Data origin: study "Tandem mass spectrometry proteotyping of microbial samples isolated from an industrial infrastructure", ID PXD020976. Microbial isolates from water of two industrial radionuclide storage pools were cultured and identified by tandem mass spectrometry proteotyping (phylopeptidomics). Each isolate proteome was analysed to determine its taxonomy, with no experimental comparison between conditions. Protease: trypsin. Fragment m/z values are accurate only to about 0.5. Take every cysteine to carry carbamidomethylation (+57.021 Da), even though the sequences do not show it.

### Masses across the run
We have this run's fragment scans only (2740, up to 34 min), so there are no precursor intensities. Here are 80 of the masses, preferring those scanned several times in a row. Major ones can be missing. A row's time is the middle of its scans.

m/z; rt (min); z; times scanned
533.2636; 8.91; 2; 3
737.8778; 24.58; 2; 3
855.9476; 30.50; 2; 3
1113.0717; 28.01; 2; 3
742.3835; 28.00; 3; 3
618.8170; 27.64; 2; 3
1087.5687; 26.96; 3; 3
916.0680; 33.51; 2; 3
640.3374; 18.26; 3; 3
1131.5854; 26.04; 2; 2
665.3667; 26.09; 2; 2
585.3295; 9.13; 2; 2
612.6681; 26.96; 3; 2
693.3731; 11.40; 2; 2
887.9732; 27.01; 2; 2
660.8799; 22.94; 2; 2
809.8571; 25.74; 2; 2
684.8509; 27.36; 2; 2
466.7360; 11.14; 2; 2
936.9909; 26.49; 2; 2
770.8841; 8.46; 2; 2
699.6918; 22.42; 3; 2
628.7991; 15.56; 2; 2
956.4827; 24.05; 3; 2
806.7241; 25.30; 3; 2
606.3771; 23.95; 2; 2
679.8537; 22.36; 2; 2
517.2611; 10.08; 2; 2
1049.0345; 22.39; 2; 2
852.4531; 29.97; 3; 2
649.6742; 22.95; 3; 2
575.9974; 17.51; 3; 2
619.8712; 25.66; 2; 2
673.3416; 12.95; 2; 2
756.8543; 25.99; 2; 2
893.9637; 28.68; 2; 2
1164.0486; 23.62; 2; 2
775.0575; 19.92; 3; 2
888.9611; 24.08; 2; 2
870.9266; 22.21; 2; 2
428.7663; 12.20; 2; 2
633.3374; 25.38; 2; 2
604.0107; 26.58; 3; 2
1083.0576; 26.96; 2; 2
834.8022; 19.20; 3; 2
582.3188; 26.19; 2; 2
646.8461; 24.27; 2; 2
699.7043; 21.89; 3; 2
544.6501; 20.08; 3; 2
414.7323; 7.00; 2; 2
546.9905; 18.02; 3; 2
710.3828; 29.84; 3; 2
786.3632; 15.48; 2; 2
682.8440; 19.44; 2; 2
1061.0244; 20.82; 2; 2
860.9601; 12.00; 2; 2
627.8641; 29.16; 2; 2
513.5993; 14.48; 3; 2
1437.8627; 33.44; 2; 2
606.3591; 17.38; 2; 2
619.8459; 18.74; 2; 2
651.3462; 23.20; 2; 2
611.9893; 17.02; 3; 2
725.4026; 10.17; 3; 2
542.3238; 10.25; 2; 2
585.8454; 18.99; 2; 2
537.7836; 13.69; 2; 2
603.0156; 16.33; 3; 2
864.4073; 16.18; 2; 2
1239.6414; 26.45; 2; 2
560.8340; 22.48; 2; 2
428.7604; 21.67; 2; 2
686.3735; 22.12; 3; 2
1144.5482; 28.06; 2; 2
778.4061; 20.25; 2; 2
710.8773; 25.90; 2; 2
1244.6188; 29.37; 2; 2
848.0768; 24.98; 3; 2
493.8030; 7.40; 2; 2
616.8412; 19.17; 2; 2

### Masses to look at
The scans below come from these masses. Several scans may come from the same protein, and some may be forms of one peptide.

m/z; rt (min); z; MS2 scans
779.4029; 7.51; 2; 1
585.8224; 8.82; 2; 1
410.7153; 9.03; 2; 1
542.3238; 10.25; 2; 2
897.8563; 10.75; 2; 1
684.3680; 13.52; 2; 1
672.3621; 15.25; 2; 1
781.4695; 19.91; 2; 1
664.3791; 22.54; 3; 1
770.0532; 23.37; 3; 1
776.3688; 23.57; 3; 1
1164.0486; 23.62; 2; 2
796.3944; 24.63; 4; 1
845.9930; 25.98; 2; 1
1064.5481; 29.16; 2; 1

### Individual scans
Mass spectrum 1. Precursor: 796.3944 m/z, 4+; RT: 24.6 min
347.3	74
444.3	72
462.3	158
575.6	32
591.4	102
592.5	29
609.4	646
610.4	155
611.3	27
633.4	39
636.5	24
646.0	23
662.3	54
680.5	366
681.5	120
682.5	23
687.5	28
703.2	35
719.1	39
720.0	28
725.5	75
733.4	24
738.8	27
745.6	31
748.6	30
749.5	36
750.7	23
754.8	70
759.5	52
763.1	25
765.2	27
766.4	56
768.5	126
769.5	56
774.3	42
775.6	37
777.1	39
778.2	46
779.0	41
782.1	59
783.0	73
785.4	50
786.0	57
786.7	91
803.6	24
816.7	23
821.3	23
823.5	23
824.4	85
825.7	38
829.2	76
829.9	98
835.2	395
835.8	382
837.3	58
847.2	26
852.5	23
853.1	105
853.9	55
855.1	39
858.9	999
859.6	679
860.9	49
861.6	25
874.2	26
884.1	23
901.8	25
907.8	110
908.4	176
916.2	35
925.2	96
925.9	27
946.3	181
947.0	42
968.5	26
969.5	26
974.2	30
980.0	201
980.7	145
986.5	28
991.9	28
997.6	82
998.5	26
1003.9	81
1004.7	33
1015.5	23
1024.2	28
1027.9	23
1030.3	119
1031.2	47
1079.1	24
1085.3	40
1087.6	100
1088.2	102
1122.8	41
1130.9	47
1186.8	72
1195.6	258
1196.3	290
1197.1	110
Suggested sequence: EYDPEIKDIADFVANKPIDSELAFDTAR
Confidence: confident, 99%
Also possible: n/a
Source protein: 2-methylcitrate dehydratase (LEL_07202, A0A168FI10, Akanthomyces lecanii)
Ion assignments:
347.3 → y3
462.3 → y4
591.4 → y5-H2O
592.5 → y5-H2O isotope
609.4 → y5
610.4 → y5 isotope
680.5 → y6
681.5 → y6 isotope
768.5 → b13(2+)
824.4 → y15(2+)
835.2 → b22(3+)
858.9 → b23(3+)
925.2 → b16(2+)
946.3 → b25(3+)
980.0 → b26(3+)
1003.9 → b27(3+)
1030.3 → b18(2+)
1087.6 → b19(2+)
1195.6 → b21(2+)

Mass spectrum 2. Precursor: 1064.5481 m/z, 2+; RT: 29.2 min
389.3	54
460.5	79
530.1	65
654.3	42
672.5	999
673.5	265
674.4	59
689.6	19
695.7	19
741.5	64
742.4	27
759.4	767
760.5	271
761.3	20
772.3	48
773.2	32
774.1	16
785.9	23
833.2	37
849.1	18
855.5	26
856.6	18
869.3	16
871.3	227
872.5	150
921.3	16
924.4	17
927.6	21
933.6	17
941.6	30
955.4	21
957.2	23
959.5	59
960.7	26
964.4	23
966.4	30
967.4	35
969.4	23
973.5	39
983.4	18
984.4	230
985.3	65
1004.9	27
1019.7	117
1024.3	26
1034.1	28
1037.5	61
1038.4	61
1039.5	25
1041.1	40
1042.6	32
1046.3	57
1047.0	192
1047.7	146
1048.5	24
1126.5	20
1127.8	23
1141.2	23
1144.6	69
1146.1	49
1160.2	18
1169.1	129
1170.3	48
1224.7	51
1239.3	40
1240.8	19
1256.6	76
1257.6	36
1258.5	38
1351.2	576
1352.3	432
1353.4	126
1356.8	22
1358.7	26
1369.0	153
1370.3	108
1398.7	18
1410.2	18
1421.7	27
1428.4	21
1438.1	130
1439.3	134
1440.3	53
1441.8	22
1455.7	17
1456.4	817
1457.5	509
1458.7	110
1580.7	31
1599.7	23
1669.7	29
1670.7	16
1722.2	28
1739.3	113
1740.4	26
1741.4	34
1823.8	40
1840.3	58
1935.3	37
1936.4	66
Suggested sequence: (+42.01)-SSAEINQVLANSLSPDATLR
Confidence: confident, 99%
Also possible: n/a
Source protein: Importin-95 (LEL_04453, A0A168HDD2, Akanthomyces lecanii)
Ion assignments:
389.3 → y3
530.1 → b5
654.3 → y6-H2O
672.5 → y6
673.5 → y6 isotope
741.5 → y7-H2O
759.4 → y7
760.5 → y7 isotope
772.3 → b7
855.5 → y8-NH3
856.6 → y8-NH3 isotope
871.3 → b8
941.6 → y9-H2O
959.5 → y9
966.4 → b9-H2O
967.4 → b9-NH3
984.4 → b9
985.3 → b9 isotope
1037.5 → b10-H2O
1038.4 → b10-NH3
1039.5 → b10-NH3 isotope
1126.5 → y11-H2O
1144.6 → y11
1256.6 → b12
1356.8 → y13
1456.4 → b14
1457.5 → b14 isotope

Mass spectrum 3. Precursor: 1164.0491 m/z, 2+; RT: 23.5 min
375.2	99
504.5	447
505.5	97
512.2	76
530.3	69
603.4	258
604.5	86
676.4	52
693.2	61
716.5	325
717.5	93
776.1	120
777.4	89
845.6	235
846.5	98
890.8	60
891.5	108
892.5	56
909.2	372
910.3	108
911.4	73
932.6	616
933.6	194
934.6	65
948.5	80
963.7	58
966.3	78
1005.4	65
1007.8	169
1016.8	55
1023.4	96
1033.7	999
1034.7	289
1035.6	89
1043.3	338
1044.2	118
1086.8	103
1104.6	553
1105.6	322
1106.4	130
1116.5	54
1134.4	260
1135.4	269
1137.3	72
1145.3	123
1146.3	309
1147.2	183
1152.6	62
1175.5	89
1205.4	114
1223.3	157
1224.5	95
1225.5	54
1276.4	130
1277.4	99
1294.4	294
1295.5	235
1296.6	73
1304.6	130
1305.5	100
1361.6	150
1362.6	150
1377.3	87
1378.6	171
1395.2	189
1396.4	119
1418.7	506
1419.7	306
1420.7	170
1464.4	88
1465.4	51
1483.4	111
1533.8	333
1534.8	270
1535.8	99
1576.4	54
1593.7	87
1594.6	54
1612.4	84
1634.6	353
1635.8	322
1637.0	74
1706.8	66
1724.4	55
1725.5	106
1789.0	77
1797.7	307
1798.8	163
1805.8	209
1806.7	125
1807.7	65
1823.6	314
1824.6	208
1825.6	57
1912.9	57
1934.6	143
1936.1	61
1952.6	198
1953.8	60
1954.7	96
Suggested sequence: LEATDYTDGGEAATSELVESLR
Confidence: confident, 99%
Also possible: n/a
Source protein: 2-methylcitrate dehydratase (LEL_07202, A0A168FI10, Akanthomyces lecanii)
Ion assignments:
375.2 → y3
504.5 → y4
505.5 → y4 isotope
512.2 → b5-H2O
530.3 → b5
603.4 → y5
604.5 → y5 isotope
693.2 → b6
716.5 → y6
717.5 → y6 isotope
845.6 → y7
846.5 → y7 isotope
891.5 → b8-H2O
892.5 → b8-H2O isotope
909.2 → b8
910.3 → b8 isotope
932.6 → y8
933.6 → y8 isotope
948.5 → b9-H2O
966.3 → b9
1005.4 → b10-H2O
1007.8 → y19(2+)
1023.4 → b10
1033.7 → y9
1034.7 → y9 isotope
1043.3 → y20(2+)
1104.6 → y10
1105.6 → y10 isotope
1134.4 → b11-H2O
1152.6 → b11
1175.5 → y11
1205.4 → b12-H2O
1276.4 → b13-H2O
1277.4 → b13-H2O isotope
1294.4 → b13
1295.5 → b13 isotope
1304.6 → y12
1305.5 → y12 isotope
1361.6 → y13
1362.6 → y13 isotope
1418.7 → y14
1419.7 → y14 isotope
1533.8 → y15
1534.8 → y15 isotope
1593.7 → b16-H2O
1594.6 → b16-H2O isotope
1634.6 → y16
1706.8 → b17-H2O
1797.7 → y17
1798.8 → y17 isotope
1805.8 → b18-H2O
1806.7 → b18-H2O isotope
1823.6 → b18
1824.6 → b18 isotope
1912.9 → y18

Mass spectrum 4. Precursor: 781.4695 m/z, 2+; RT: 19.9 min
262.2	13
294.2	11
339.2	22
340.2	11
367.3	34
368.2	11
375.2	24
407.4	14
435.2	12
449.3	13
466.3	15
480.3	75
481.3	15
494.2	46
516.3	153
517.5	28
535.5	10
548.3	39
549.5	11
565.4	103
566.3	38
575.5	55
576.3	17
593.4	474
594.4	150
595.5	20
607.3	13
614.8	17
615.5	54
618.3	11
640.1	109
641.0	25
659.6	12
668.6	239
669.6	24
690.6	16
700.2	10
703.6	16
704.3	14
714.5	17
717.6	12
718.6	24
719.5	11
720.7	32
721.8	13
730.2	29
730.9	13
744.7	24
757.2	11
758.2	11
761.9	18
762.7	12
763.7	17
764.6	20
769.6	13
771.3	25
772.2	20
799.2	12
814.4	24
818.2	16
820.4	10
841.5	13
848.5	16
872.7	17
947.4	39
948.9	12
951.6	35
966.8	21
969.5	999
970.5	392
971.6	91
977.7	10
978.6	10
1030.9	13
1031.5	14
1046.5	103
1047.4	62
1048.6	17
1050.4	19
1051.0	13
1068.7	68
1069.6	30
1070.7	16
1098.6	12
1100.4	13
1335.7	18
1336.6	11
Suggested sequence: LLGPIVPGTVVPNGTK
Confidence: confident, 99%
Also possible: n/a
Source protein: 2-methylcitrate dehydratase (LEL_07202, A0A168FI10, Akanthomyces lecanii)
Ion assignments:
494.2 → b5
516.3 → y5
517.5 → y5 isotope
565.4 → a6
575.5 → b6-H2O
576.3 → b6-H2O isotope
593.4 → b6
594.4 → b6 isotope
615.5 → y6
640.1 → y13(2+)
668.6 → y14(2+)
947.4 → b10
951.6 → y10-H2O
969.5 → y10
970.5 → y10 isotope
1046.5 → b11
1047.4 → b11 isotope
1068.7 → y11
1069.6 → y11 isotope

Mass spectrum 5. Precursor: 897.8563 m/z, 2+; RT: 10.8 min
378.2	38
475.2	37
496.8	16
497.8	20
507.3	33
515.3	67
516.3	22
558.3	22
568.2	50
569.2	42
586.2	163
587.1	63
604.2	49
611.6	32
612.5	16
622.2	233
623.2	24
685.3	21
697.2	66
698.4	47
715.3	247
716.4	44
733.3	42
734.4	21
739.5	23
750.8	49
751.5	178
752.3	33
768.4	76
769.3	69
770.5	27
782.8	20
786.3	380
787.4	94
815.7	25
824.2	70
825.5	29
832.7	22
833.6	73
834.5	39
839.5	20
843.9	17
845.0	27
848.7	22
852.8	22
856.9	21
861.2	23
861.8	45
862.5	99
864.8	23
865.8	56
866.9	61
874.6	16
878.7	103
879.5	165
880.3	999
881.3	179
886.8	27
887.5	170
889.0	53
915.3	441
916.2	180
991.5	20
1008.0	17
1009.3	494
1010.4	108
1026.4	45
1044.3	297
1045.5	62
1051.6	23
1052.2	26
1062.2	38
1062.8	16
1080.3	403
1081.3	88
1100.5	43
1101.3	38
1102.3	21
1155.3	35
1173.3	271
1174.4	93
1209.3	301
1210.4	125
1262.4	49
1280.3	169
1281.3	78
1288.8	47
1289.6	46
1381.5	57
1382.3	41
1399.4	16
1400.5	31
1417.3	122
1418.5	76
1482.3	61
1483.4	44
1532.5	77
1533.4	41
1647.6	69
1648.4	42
Suggested sequence: IAQTTAEAEEEDEDDE
Confidence: confident, 99%
Also possible: n/a
Source protein: 40S ribosomal protein S19 (S16) (LEL_08258, A0A168F521, Akanthomyces lecanii)
Ion assignments:
378.2 → y3
507.3 → y4
515.3 → b5
516.3 → b5 isotope
558.3 → a6
568.2 → b6-H2O
586.2 → b6
587.1 → b6 isotope
604.2 → y5-H2O
622.2 → y5
623.2 → y5 isotope
697.2 → b7-H2O
715.3 → b7
716.4 → b7 isotope
751.5 → y6
752.3 → y6 isotope
768.4 → b8-H2O
786.3 → b8
787.4 → b8 isotope
880.3 → y7
881.3 → y7 isotope
887.5 → a9
915.3 → b9
916.2 → b9 isotope
1009.3 → y8
1010.4 → y8 isotope
1026.4 → b10-H2O
1044.3 → b10
1045.5 → b10 isotope
1080.3 → y9
1081.3 → y9 isotope
1173.3 → b11
1174.4 → b11 isotope
1209.3 → y10
1210.4 → y10 isotope
1262.4 → y11-H2O
1280.3 → y11
1281.3 → y11 isotope
1381.5 → y12
1382.3 → y12 isotope
1399.4 → b13-H2O
1400.5 → b13-NH3
1417.3 → b13
1418.5 → b13 isotope
1532.5 → b14
1533.4 → b14 isotope
1647.6 → b15
1648.4 → b15 isotope

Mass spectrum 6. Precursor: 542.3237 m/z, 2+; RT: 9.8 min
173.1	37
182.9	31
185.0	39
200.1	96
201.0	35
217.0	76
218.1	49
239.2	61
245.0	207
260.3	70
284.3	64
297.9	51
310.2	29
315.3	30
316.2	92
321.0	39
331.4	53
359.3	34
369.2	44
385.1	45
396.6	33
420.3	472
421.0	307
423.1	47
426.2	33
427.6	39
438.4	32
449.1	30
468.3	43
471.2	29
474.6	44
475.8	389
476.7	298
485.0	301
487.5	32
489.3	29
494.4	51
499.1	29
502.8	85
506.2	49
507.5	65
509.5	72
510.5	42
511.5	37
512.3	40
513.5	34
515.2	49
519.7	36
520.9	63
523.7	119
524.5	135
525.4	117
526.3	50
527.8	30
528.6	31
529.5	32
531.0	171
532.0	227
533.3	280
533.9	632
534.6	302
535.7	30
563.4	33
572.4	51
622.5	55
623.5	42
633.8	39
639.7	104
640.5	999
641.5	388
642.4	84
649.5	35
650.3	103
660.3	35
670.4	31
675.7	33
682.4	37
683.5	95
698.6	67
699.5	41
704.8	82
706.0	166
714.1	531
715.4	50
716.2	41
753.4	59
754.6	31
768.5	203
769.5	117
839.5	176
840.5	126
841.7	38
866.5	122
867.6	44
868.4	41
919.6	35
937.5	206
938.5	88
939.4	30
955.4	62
Suggested sequence: DEAKPVILAK
Confidence: confident, 99%
Also possible: n/a
Source protein: 2-methylcitrate dehydratase (LEL_07202, A0A168FI10, Akanthomyces lecanii)
Ion assignments:
200.1 → y2-H2O
217.0 → a2
245.0 → b2
316.2 → b3
420.3 → y8(2+)
485.0 → y9(2+)
533.3 → precursor-H2O(2+)
640.5 → y6
641.5 → y6 isotope
753.4 → b7
754.6 → b7 isotope
768.5 → y7
769.5 → y7 isotope
839.5 → y8
866.5 → b8
867.6 → b8 isotope
937.5 → b9
938.5 → b9 isotope

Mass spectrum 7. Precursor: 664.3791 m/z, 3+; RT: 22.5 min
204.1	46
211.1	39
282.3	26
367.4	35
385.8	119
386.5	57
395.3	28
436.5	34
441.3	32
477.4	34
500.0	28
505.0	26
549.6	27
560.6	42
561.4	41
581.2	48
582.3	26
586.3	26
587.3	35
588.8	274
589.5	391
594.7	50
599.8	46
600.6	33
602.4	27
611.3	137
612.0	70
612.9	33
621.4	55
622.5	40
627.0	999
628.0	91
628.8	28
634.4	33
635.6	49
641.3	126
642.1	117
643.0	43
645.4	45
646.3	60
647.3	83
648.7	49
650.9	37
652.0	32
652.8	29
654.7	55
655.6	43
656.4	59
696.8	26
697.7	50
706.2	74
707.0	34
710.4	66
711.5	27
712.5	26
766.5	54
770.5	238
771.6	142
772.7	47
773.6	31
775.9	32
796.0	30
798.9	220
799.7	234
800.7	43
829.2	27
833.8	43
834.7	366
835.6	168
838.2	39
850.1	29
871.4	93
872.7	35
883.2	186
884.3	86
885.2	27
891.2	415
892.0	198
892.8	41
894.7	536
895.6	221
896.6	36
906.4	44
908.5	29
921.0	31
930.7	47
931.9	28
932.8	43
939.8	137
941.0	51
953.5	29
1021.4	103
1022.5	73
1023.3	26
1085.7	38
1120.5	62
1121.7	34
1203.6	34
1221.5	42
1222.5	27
Suggested sequence: IPIAWEPVDVTPIIKDGK
Confidence: confident, 99%
Also possible: n/a
Source protein: Isocitrate dehydrogenase [NAD] subunit 2, mitochondrial (LEL_00869, A0A168K7L8, Akanthomyces lecanii)
Ion assignments:
204.1 → y2
211.1 → b2
385.8 → y7(2+)
395.3 → b4
581.2 → b5
611.3 → b11(2+)
627.0 → y17(3+)
641.3 → y12(2+)
710.4 → b6
711.5 → b6 isotope
770.5 → y7
771.6 → y7 isotope
798.9 → y14(2+)
834.7 → y15(2+)
871.4 → y8
891.2 → y16(2+)
894.7 → b16(2+)
906.4 → b8
939.8 → y17(2+)
1021.4 → b9
1022.5 → b9 isotope
1085.7 → y10
1120.5 → b10
1121.7 → b10 isotope
1221.5 → b11
1222.5 → b11 isotope

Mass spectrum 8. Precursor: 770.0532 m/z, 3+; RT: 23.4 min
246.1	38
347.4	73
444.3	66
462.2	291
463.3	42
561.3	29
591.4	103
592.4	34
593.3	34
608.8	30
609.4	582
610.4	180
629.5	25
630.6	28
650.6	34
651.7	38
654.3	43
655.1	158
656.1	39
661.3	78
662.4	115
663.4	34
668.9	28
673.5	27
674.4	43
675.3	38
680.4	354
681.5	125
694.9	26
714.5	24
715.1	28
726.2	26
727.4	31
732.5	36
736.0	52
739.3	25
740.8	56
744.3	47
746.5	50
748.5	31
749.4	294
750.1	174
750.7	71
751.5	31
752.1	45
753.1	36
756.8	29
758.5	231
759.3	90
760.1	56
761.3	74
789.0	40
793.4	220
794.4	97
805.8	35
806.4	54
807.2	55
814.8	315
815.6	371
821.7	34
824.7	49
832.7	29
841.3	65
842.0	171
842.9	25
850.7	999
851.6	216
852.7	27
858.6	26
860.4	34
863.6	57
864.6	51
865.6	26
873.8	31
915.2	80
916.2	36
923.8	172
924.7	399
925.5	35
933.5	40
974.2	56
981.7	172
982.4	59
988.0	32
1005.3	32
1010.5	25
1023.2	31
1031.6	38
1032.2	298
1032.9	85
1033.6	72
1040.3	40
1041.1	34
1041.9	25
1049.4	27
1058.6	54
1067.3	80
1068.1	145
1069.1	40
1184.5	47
Compared with scan 1, the neutral mass is about 874.41 Da lighter. The peaks in common include that scan's y3, y4, y5 and y6. Moved by the same mass, divided by the ion's charge: scan 1's b21(2+) to 758.5 (b14(2+) here).
Suggested sequence: DIADFVANKPIDSELAFDTAR
Confidence: confident, 99%
Also possible: n/a
Source protein: 2-methylcitrate dehydratase (LEL_07202, A0A168FI10, Akanthomyces lecanii)
Ion assignments:
347.4 → y3
462.2 → y4
463.3 → y4 isotope
591.4 → y5-H2O
609.4 → y5
610.4 → y5 isotope
661.3 → b6
662.4 → y6-H2O
680.4 → y6
681.5 → y6 isotope
732.5 → b7
749.4 → b14-H2O(2+)
758.5 → b14(2+)
793.4 → y7
794.4 → y7 isotope
814.8 → b15(2+)
850.7 → b16(2+)
915.2 → b17-H2O(2+)
923.8 → b17(2+)
981.7 → b18(2+)
1032.2 → b19(2+)

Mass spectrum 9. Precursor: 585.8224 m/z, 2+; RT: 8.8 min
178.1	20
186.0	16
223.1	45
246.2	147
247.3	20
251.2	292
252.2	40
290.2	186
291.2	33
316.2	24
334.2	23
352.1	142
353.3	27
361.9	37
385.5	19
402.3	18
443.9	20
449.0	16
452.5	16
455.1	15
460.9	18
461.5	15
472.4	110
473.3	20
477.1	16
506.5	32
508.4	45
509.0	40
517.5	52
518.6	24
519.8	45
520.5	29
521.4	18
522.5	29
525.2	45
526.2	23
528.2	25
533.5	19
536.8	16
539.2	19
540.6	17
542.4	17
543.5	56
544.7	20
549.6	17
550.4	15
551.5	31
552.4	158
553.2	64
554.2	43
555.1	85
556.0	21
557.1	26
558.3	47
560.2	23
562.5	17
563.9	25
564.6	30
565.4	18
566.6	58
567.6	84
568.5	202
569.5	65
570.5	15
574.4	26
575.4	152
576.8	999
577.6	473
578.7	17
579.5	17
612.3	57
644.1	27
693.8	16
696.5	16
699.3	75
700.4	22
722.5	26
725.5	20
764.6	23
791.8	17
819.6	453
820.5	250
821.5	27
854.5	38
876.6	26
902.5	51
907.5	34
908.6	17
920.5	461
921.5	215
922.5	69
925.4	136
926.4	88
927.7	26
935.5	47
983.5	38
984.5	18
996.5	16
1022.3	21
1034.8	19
Suggested sequence: HLTPHLPEAR
Confidence: confident, 99%
Also possible: n/a
Source protein: 2-methylcitrate dehydratase (LEL_07202, A0A168FI10, Akanthomyces lecanii)
Ion assignments:
223.1 → a2
246.2 → y2
251.2 → b2
334.2 → b3-H2O
352.1 → b3
353.3 → b3 isotope
472.4 → y4
473.3 → y4 isotope
568.5 → b5-H2O or y5-NH3
576.8 → precursor-H2O(2+)
699.3 → b6
700.4 → b6 isotope
722.5 → y6
819.6 → y7
820.5 → y7 isotope
902.5 → y8-H2O
907.5 → b8-H2O
908.6 → b8-H2O isotope
920.5 → y8
921.5 → y8 isotope
925.4 → b8
926.4 → b8 isotope

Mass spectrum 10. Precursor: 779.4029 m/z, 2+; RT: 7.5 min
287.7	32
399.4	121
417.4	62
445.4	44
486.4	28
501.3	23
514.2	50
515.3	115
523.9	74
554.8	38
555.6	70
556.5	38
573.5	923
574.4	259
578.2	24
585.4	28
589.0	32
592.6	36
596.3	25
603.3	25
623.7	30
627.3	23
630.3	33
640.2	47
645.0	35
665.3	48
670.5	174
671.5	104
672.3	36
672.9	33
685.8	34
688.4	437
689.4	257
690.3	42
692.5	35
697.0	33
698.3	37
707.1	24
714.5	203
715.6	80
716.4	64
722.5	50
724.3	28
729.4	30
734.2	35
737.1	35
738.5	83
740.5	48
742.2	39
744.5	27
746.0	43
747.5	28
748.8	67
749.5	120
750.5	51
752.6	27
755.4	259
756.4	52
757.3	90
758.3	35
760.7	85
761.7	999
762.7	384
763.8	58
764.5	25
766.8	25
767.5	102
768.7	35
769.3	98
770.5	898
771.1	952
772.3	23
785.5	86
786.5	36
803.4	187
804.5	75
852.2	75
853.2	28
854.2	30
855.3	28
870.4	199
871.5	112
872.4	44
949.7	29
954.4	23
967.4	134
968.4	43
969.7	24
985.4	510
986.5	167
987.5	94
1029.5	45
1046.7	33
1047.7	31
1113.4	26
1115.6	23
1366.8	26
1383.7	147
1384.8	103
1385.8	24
Suggested sequence: IGVLEQDDDKGGRR
Confidence: confident, 99%
Also possible: n/a
Source protein: 40S ribosomal protein S19 (S16) (LEL_08258, A0A168F521, Akanthomyces lecanii)
Ion assignments:
445.4 → y4
573.5 → y5
574.4 → y5 isotope
688.4 → y6
689.4 → y6 isotope
755.4 → b7
756.4 → b7 isotope
770.5 → precursor-H2O(2+)
785.5 → y7-H2O
786.5 → y7-H2O isotope
803.4 → y7
804.5 → y7 isotope
870.4 → b8
871.5 → b8 isotope
967.4 → b9-H2O
985.4 → b9
986.5 → b9 isotope
1029.5 → y9-NH3
1383.7 → b13
1384.8 → b13 isotope

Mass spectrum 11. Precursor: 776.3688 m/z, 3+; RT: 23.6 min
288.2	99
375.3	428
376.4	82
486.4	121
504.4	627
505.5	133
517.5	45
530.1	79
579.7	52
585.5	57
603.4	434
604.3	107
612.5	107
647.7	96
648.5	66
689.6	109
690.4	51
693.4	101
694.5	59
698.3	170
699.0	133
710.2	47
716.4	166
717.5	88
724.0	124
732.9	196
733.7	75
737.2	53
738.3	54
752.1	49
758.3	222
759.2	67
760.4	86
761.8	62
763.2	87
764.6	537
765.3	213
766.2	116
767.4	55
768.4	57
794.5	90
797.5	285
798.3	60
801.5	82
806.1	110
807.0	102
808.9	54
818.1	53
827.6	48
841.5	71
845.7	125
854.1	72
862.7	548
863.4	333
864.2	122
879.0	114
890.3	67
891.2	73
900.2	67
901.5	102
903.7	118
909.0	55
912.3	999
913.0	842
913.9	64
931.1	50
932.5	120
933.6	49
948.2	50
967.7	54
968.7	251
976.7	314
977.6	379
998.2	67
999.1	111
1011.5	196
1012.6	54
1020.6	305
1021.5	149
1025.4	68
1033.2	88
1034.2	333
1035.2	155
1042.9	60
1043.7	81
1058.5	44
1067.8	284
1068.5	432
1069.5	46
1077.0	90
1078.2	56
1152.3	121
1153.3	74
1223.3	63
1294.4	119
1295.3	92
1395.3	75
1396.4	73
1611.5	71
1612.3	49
The same neutral mass as scan 3, in a different charge state and at about the same time. The peaks in common include scan 3's b5, b6, y3, y4, y5, y6, y7 and y8.
Suggested sequence: LEATDYTDGGEAATSELVESLR
Confidence: confident, 99%
Also possible: n/a
Source protein: 2-methylcitrate dehydratase (LEL_07202, A0A168FI10, Akanthomyces lecanii)
Ion assignments:
288.2 → y2
375.3 → y3
376.4 → y3 isotope
486.4 → y4-H2O
504.4 → y4
505.5 → y4 isotope
517.5 → y9(2+)
530.1 → b5
603.4 → y5
604.3 → y5 isotope
612.5 → b12(2+)
647.7 → b13(2+)
689.6 → b14-H2O(2+)
693.4 → b6
694.5 → b6 isotope
698.3 → b14(2+) or y6-H2O
710.2 → y14(2+)
716.4 → y6
717.5 → y6 isotope
732.9 → b15-H2O(2+)
794.5 → b7
797.5 → b16-H2O(2+)
818.1 → y16(2+)
827.6 → y7-H2O
845.7 → y7
854.1 → b17-H2O(2+)
862.7 → b17(2+)
903.7 → b18-H2O(2+)
912.3 → b18(2+)
932.5 → y8
933.6 → y8 isotope
976.7 → b19(2+)
1011.5 → b20-H2O(2+)
1020.6 → b20(2+)
1034.2 → y20-H2O(2+)
1077.0 → b21(2+)

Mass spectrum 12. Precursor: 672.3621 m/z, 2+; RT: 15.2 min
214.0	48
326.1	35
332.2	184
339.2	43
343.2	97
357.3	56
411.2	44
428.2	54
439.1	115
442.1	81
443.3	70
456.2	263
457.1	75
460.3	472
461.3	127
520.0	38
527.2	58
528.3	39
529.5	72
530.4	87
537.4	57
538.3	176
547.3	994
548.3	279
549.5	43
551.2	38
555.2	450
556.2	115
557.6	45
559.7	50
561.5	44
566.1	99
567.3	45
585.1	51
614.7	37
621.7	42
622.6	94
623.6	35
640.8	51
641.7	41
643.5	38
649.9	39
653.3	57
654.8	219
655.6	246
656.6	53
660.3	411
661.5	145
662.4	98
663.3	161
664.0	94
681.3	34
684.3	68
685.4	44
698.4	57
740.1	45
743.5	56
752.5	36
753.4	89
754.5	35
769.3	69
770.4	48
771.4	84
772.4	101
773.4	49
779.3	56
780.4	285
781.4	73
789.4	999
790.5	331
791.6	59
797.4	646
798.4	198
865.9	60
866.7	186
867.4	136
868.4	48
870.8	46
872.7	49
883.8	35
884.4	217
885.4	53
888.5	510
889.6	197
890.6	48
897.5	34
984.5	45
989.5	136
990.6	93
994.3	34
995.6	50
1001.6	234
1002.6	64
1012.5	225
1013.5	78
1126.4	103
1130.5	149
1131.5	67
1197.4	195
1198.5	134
Suggested sequence: VNELVELSQNAK
Confidence: confident, 99%
Also possible: n/a
Source protein: 2-methylcitrate dehydratase (LEL_07202, A0A168FI10, Akanthomyces lecanii)
Ion assignments:
214.0 → b2
326.1 → b3-NH3
332.2 → y3
343.2 → b3
428.2 → a4
456.2 → b4
457.1 → b4 isotope
460.3 → y4
461.3 → y4 isotope
538.3 → b5-NH3
547.3 → y5
548.3 → y5 isotope
555.2 → b5
556.2 → b5 isotope
660.3 → y6
661.5 → y6 isotope
663.3 → precursor-H2O(2+)
684.3 → b6
769.3 → a7
772.4 → y7-NH3
773.4 → y7-NH3 isotope
779.3 → b7-H2O
780.4 → b7-NH3
781.4 → b7-NH3 isotope
789.4 → y7
790.5 → y7 isotope
797.4 → b7
798.4 → b7 isotope
884.4 → b8
885.4 → b8 isotope
888.5 → y8
889.6 → y8 isotope
1001.6 → y9
1002.6 → y9 isotope
1012.5 → b9
1013.5 → b9 isotope
1126.4 → b10
1130.5 → y10
1131.5 → y10 isotope

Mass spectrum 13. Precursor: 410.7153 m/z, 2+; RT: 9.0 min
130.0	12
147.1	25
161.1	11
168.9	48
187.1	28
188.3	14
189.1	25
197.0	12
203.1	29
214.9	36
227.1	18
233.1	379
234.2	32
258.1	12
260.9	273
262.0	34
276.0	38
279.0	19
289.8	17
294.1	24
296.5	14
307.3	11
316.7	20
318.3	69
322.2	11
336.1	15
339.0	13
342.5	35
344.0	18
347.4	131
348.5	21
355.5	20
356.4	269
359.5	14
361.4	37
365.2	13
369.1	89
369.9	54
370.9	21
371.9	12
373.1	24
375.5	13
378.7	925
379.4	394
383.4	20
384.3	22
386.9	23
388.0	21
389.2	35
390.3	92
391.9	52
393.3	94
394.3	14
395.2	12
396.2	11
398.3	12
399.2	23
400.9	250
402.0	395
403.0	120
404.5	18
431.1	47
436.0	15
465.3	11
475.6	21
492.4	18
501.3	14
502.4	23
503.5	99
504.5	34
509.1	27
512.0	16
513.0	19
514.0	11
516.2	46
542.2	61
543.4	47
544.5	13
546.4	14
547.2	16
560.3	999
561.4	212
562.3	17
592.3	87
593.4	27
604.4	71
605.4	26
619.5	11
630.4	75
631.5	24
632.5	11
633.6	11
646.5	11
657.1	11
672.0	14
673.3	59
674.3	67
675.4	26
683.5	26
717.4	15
Suggested sequence: M(+15.99)LGLNEK
Confidence: confident, 99%
Also possible: n/a
Source protein: 2-methylcitrate dehydratase (LEL_07202, A0A168FI10, Akanthomyces lecanii)
Ion assignments:
147.1 → y1
233.1 → a2
260.9 → b2
276.0 → y2
318.3 → b3
390.3 → y3
402.0 → precursor-H2O(2+)
431.1 → b4
503.5 → y4
504.5 → y4 isotope
542.2 → y5-H2O
560.3 → y5
561.4 → y5 isotope
674.3 → b6
675.4 → b6 isotope

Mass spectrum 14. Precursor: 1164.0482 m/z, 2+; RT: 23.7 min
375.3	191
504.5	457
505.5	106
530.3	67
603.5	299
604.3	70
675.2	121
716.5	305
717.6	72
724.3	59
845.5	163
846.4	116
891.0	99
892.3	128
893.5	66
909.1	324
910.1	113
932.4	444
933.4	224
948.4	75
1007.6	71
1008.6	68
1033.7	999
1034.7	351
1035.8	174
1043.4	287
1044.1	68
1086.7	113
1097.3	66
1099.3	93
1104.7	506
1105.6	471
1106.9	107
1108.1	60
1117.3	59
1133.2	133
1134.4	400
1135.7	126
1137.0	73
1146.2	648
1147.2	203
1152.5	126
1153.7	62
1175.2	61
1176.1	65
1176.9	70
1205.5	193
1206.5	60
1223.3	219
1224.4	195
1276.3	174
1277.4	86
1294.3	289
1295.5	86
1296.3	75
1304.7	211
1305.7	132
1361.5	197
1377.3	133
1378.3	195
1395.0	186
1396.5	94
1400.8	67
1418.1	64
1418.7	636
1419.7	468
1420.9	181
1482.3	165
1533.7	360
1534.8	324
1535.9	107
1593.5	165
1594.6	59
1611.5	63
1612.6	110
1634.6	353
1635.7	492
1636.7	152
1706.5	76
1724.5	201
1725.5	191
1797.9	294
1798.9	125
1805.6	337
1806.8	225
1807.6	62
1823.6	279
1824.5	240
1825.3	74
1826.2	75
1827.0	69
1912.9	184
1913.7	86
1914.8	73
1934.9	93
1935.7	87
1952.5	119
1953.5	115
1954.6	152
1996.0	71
Same precursor as scan 3 and at about the same time. Recurring here: that scan's y12, y13, y14, y15, y16, y17, y18 and y19(2+).
Suggested sequence: LEATDYTDGGEAATSELVESLR
Confidence: confident, 99%
Also possible: n/a
Source protein: 2-methylcitrate dehydratase (LEL_07202, A0A168FI10, Akanthomyces lecanii)
Ion assignments:
375.3 → y3
504.5 → y4
505.5 → y4 isotope
530.3 → b5
603.5 → y5
604.3 → y5 isotope
675.2 → b6-H2O
716.5 → y6
717.6 → y6 isotope
845.5 → y7
909.1 → b8
910.1 → b8 isotope
932.4 → y8
933.4 → y8 isotope
948.4 → b9-H2O
1007.6 → y19(2+)
1033.7 → y9
1034.7 → y9 isotope
1104.7 → y10
1134.4 → b11-H2O
1152.5 → b11
1153.7 → b11 isotope
1205.5 → b12-H2O
1206.5 → b12-H2O isotope
1223.3 → b12
1224.4 → b12 isotope
1294.3 → b13
1295.5 → b13 isotope
1304.7 → y12
1305.7 → y12 isotope
1361.5 → y13
1400.8 → y14-H2O
1418.7 → y14
1419.7 → y14 isotope
1533.7 → y15
1534.8 → y15 isotope
1593.5 → b16-H2O
1594.6 → b16-H2O isotope
1611.5 → b16
1634.6 → y16
1724.5 → b17
1725.5 → b17 isotope
1797.9 → y17
1798.9 → y17 isotope
1823.6 → b18
1824.5 → b18 isotope
1912.9 → y18
1913.7 → y18 isotope
1934.9 → b19-H2O
1996.0 → y19-H2O

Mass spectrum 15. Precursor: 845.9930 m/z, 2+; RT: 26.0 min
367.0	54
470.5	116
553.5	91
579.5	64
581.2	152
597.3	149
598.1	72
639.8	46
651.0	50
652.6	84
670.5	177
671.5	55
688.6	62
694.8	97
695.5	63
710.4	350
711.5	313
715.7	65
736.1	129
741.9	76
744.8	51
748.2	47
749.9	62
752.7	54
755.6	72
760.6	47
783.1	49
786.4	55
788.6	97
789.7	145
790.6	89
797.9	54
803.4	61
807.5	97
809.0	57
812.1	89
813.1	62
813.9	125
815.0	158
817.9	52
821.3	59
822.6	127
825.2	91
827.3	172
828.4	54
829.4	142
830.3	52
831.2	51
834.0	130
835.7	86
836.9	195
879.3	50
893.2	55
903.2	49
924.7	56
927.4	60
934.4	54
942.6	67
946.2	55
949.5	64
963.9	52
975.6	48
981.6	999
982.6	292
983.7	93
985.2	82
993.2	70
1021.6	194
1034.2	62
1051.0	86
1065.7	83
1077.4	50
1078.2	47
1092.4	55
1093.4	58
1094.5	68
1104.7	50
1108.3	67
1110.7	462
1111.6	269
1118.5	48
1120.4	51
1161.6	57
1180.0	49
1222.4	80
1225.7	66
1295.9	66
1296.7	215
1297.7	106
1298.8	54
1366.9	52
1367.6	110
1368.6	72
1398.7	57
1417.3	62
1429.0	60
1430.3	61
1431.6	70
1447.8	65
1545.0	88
Compared with scan 7, the neutral mass is about 300.14 Da lighter. Shared peaks include that scan's b5, b6 and b9. Shifted by that mass, divided by the ion's charge: that scan's y7 to 470.5 (y4 here), y17(2+) to 789.7 (y14(2+) here).
Suggested sequence: IPIAWEPVDVTPIIK
Confidence: confident, 99%
Also possible: n/a
Source protein: Isocitrate dehydrogenase [NAD] subunit 2, mitochondrial (LEL_00869, A0A168K7L8, Akanthomyces lecanii)
Ion assignments:
470.5 → y4
553.5 → y5-H2O or a5
581.2 → b5
652.6 → y6-H2O
670.5 → y6
671.5 → y6 isotope
710.4 → b6
789.7 → y14(2+)
807.5 → b7
836.9 → precursor-H2O(2+)
981.6 → y9
982.6 → y9 isotope
1021.6 → b9
1110.7 → y10
1111.6 → y10 isotope
1296.7 → y11
1297.7 → y11 isotope
1367.6 → y12
1368.6 → y12 isotope
1545.0 → b14

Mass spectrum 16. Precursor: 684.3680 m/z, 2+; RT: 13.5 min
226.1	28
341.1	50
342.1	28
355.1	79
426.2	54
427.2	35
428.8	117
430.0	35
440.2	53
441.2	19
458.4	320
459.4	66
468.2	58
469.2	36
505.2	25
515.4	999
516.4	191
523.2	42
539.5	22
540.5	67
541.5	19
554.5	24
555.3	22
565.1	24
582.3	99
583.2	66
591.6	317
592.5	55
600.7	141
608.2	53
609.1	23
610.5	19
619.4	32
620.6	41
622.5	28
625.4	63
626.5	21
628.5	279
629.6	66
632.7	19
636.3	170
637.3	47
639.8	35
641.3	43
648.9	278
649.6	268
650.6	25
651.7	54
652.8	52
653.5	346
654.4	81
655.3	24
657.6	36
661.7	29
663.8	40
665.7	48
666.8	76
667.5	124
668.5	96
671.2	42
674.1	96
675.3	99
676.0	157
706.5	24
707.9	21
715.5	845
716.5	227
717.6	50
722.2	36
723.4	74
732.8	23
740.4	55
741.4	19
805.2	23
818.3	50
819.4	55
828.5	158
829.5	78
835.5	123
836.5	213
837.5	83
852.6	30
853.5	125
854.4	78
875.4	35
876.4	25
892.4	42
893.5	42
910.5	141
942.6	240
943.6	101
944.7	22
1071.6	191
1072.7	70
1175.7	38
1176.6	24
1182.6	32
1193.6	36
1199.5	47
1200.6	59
Suggested sequence: APQENISLGPSVR
Confidence: confident, 99%
Also possible: n/a
Source protein: 40S ribosomal protein S14 (LEL_05197, A0A168HWI0, Akanthomyces lecanii)
Ion assignments:
458.4 → y4
459.4 → y4 isotope
515.4 → y5
516.4 → y5 isotope
523.2 → b5-NH3
591.6 → y11-H2O(2+)
600.7 → y11(2+)
610.5 → y6-H2O
625.4 → a6
628.5 → y6
629.6 → y6 isotope
636.3 → b6-NH3
637.3 → b6-NH3 isotope
648.9 → y12(2+)
653.5 → b6
654.4 → b6 isotope
675.3 → precursor-H2O(2+)
715.5 → y7
716.5 → y7 isotope
723.4 → b7-NH3
740.4 → b7
741.4 → b7 isotope
828.5 → y8
829.5 → y8 isotope
835.5 → b8-H2O
836.5 → b8-NH3
837.5 → b8-NH3 isotope
853.5 → b8
854.4 → b8 isotope
910.5 → b9
942.6 → y9
943.6 → y9 isotope
1071.6 → y10
1072.7 → y10 isotope
1175.7 → b12-H2O

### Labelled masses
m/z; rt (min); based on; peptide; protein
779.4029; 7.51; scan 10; IGVLEQDDDKGGRR; 40S ribosomal protein S19 (S16) (A0A168F521)
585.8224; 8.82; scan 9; HLTPHLPEAR; 2-methylcitrate dehydratase (A0A168FI10)
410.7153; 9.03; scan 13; M(+15.99)LGLNEK; 2-methylcitrate dehydratase (A0A168FI10)
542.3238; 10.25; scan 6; DEAKPVILAK; 2-methylcitrate dehydratase (A0A168FI10)
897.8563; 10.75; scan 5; IAQTTAEAEEEDEDDE; 40S ribosomal protein S19 (S16) (A0A168F521)
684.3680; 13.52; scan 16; APQENISLGPSVR; 40S ribosomal protein S14 (A0A168HWI0)
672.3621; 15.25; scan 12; VNELVELSQNAK; 2-methylcitrate dehydratase (A0A168FI10)
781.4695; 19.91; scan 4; LLGPIVPGTVVPNGTK; 2-methylcitrate dehydratase (A0A168FI10)
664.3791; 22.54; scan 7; IPIAWEPVDVTPIIKDGK; Isocitrate dehydrogenase [NAD] subunit 2, mitochondrial (A0A168K7L8)
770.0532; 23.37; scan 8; DIADFVANKPIDSELAFDTAR; 2-methylcitrate dehydratase (A0A168FI10)
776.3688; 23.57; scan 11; LEATDYTDGGEAATSELVESLR; 2-methylcitrate dehydratase (A0A168FI10)
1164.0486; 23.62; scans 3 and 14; LEATDYTDGGEAATSELVESLR; 2-methylcitrate dehydratase (A0A168FI10)
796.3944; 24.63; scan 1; EYDPEIKDIADFVANKPIDSELAFDTAR; 2-methylcitrate dehydratase (A0A168FI10)
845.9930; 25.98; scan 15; IPIAWEPVDVTPIIK; Isocitrate dehydrogenase [NAD] subunit 2, mitochondrial (A0A168K7L8)
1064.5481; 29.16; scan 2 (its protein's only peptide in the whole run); (+42.01)-SSAEINQVLANSLSPDATLR; Importin-95 (A0A168HDD2) (rests on one peptide)

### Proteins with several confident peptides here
- Scans 1, 3, 4, 6, 8, 9, 11, 12, 13 and 14: 8 peptides of 2-methylcitrate dehydratase (LEL_07202, A0A168FI10, Akanthomyces lecanii). These scans cover residues 69-96, 118-133, 248-254, 424-445, 498-507 and 511-532 of its 554 residues.
- Scans 5 and 10: 2 peptides of 40S ribosomal protein S19 (S16) (LEL_08258, A0A168F521, Akanthomyces lecanii). These scans cover residues 111-124 and 136-151 of its 151 residues.
- Scans 7 and 15: 2 peptides of Isocitrate dehydrogenase [NAD] subunit 2, mitochondrial (LEL_00869, A0A168K7L8, Akanthomyces lecanii). These scans cover residues 97-114 of its 400 residues.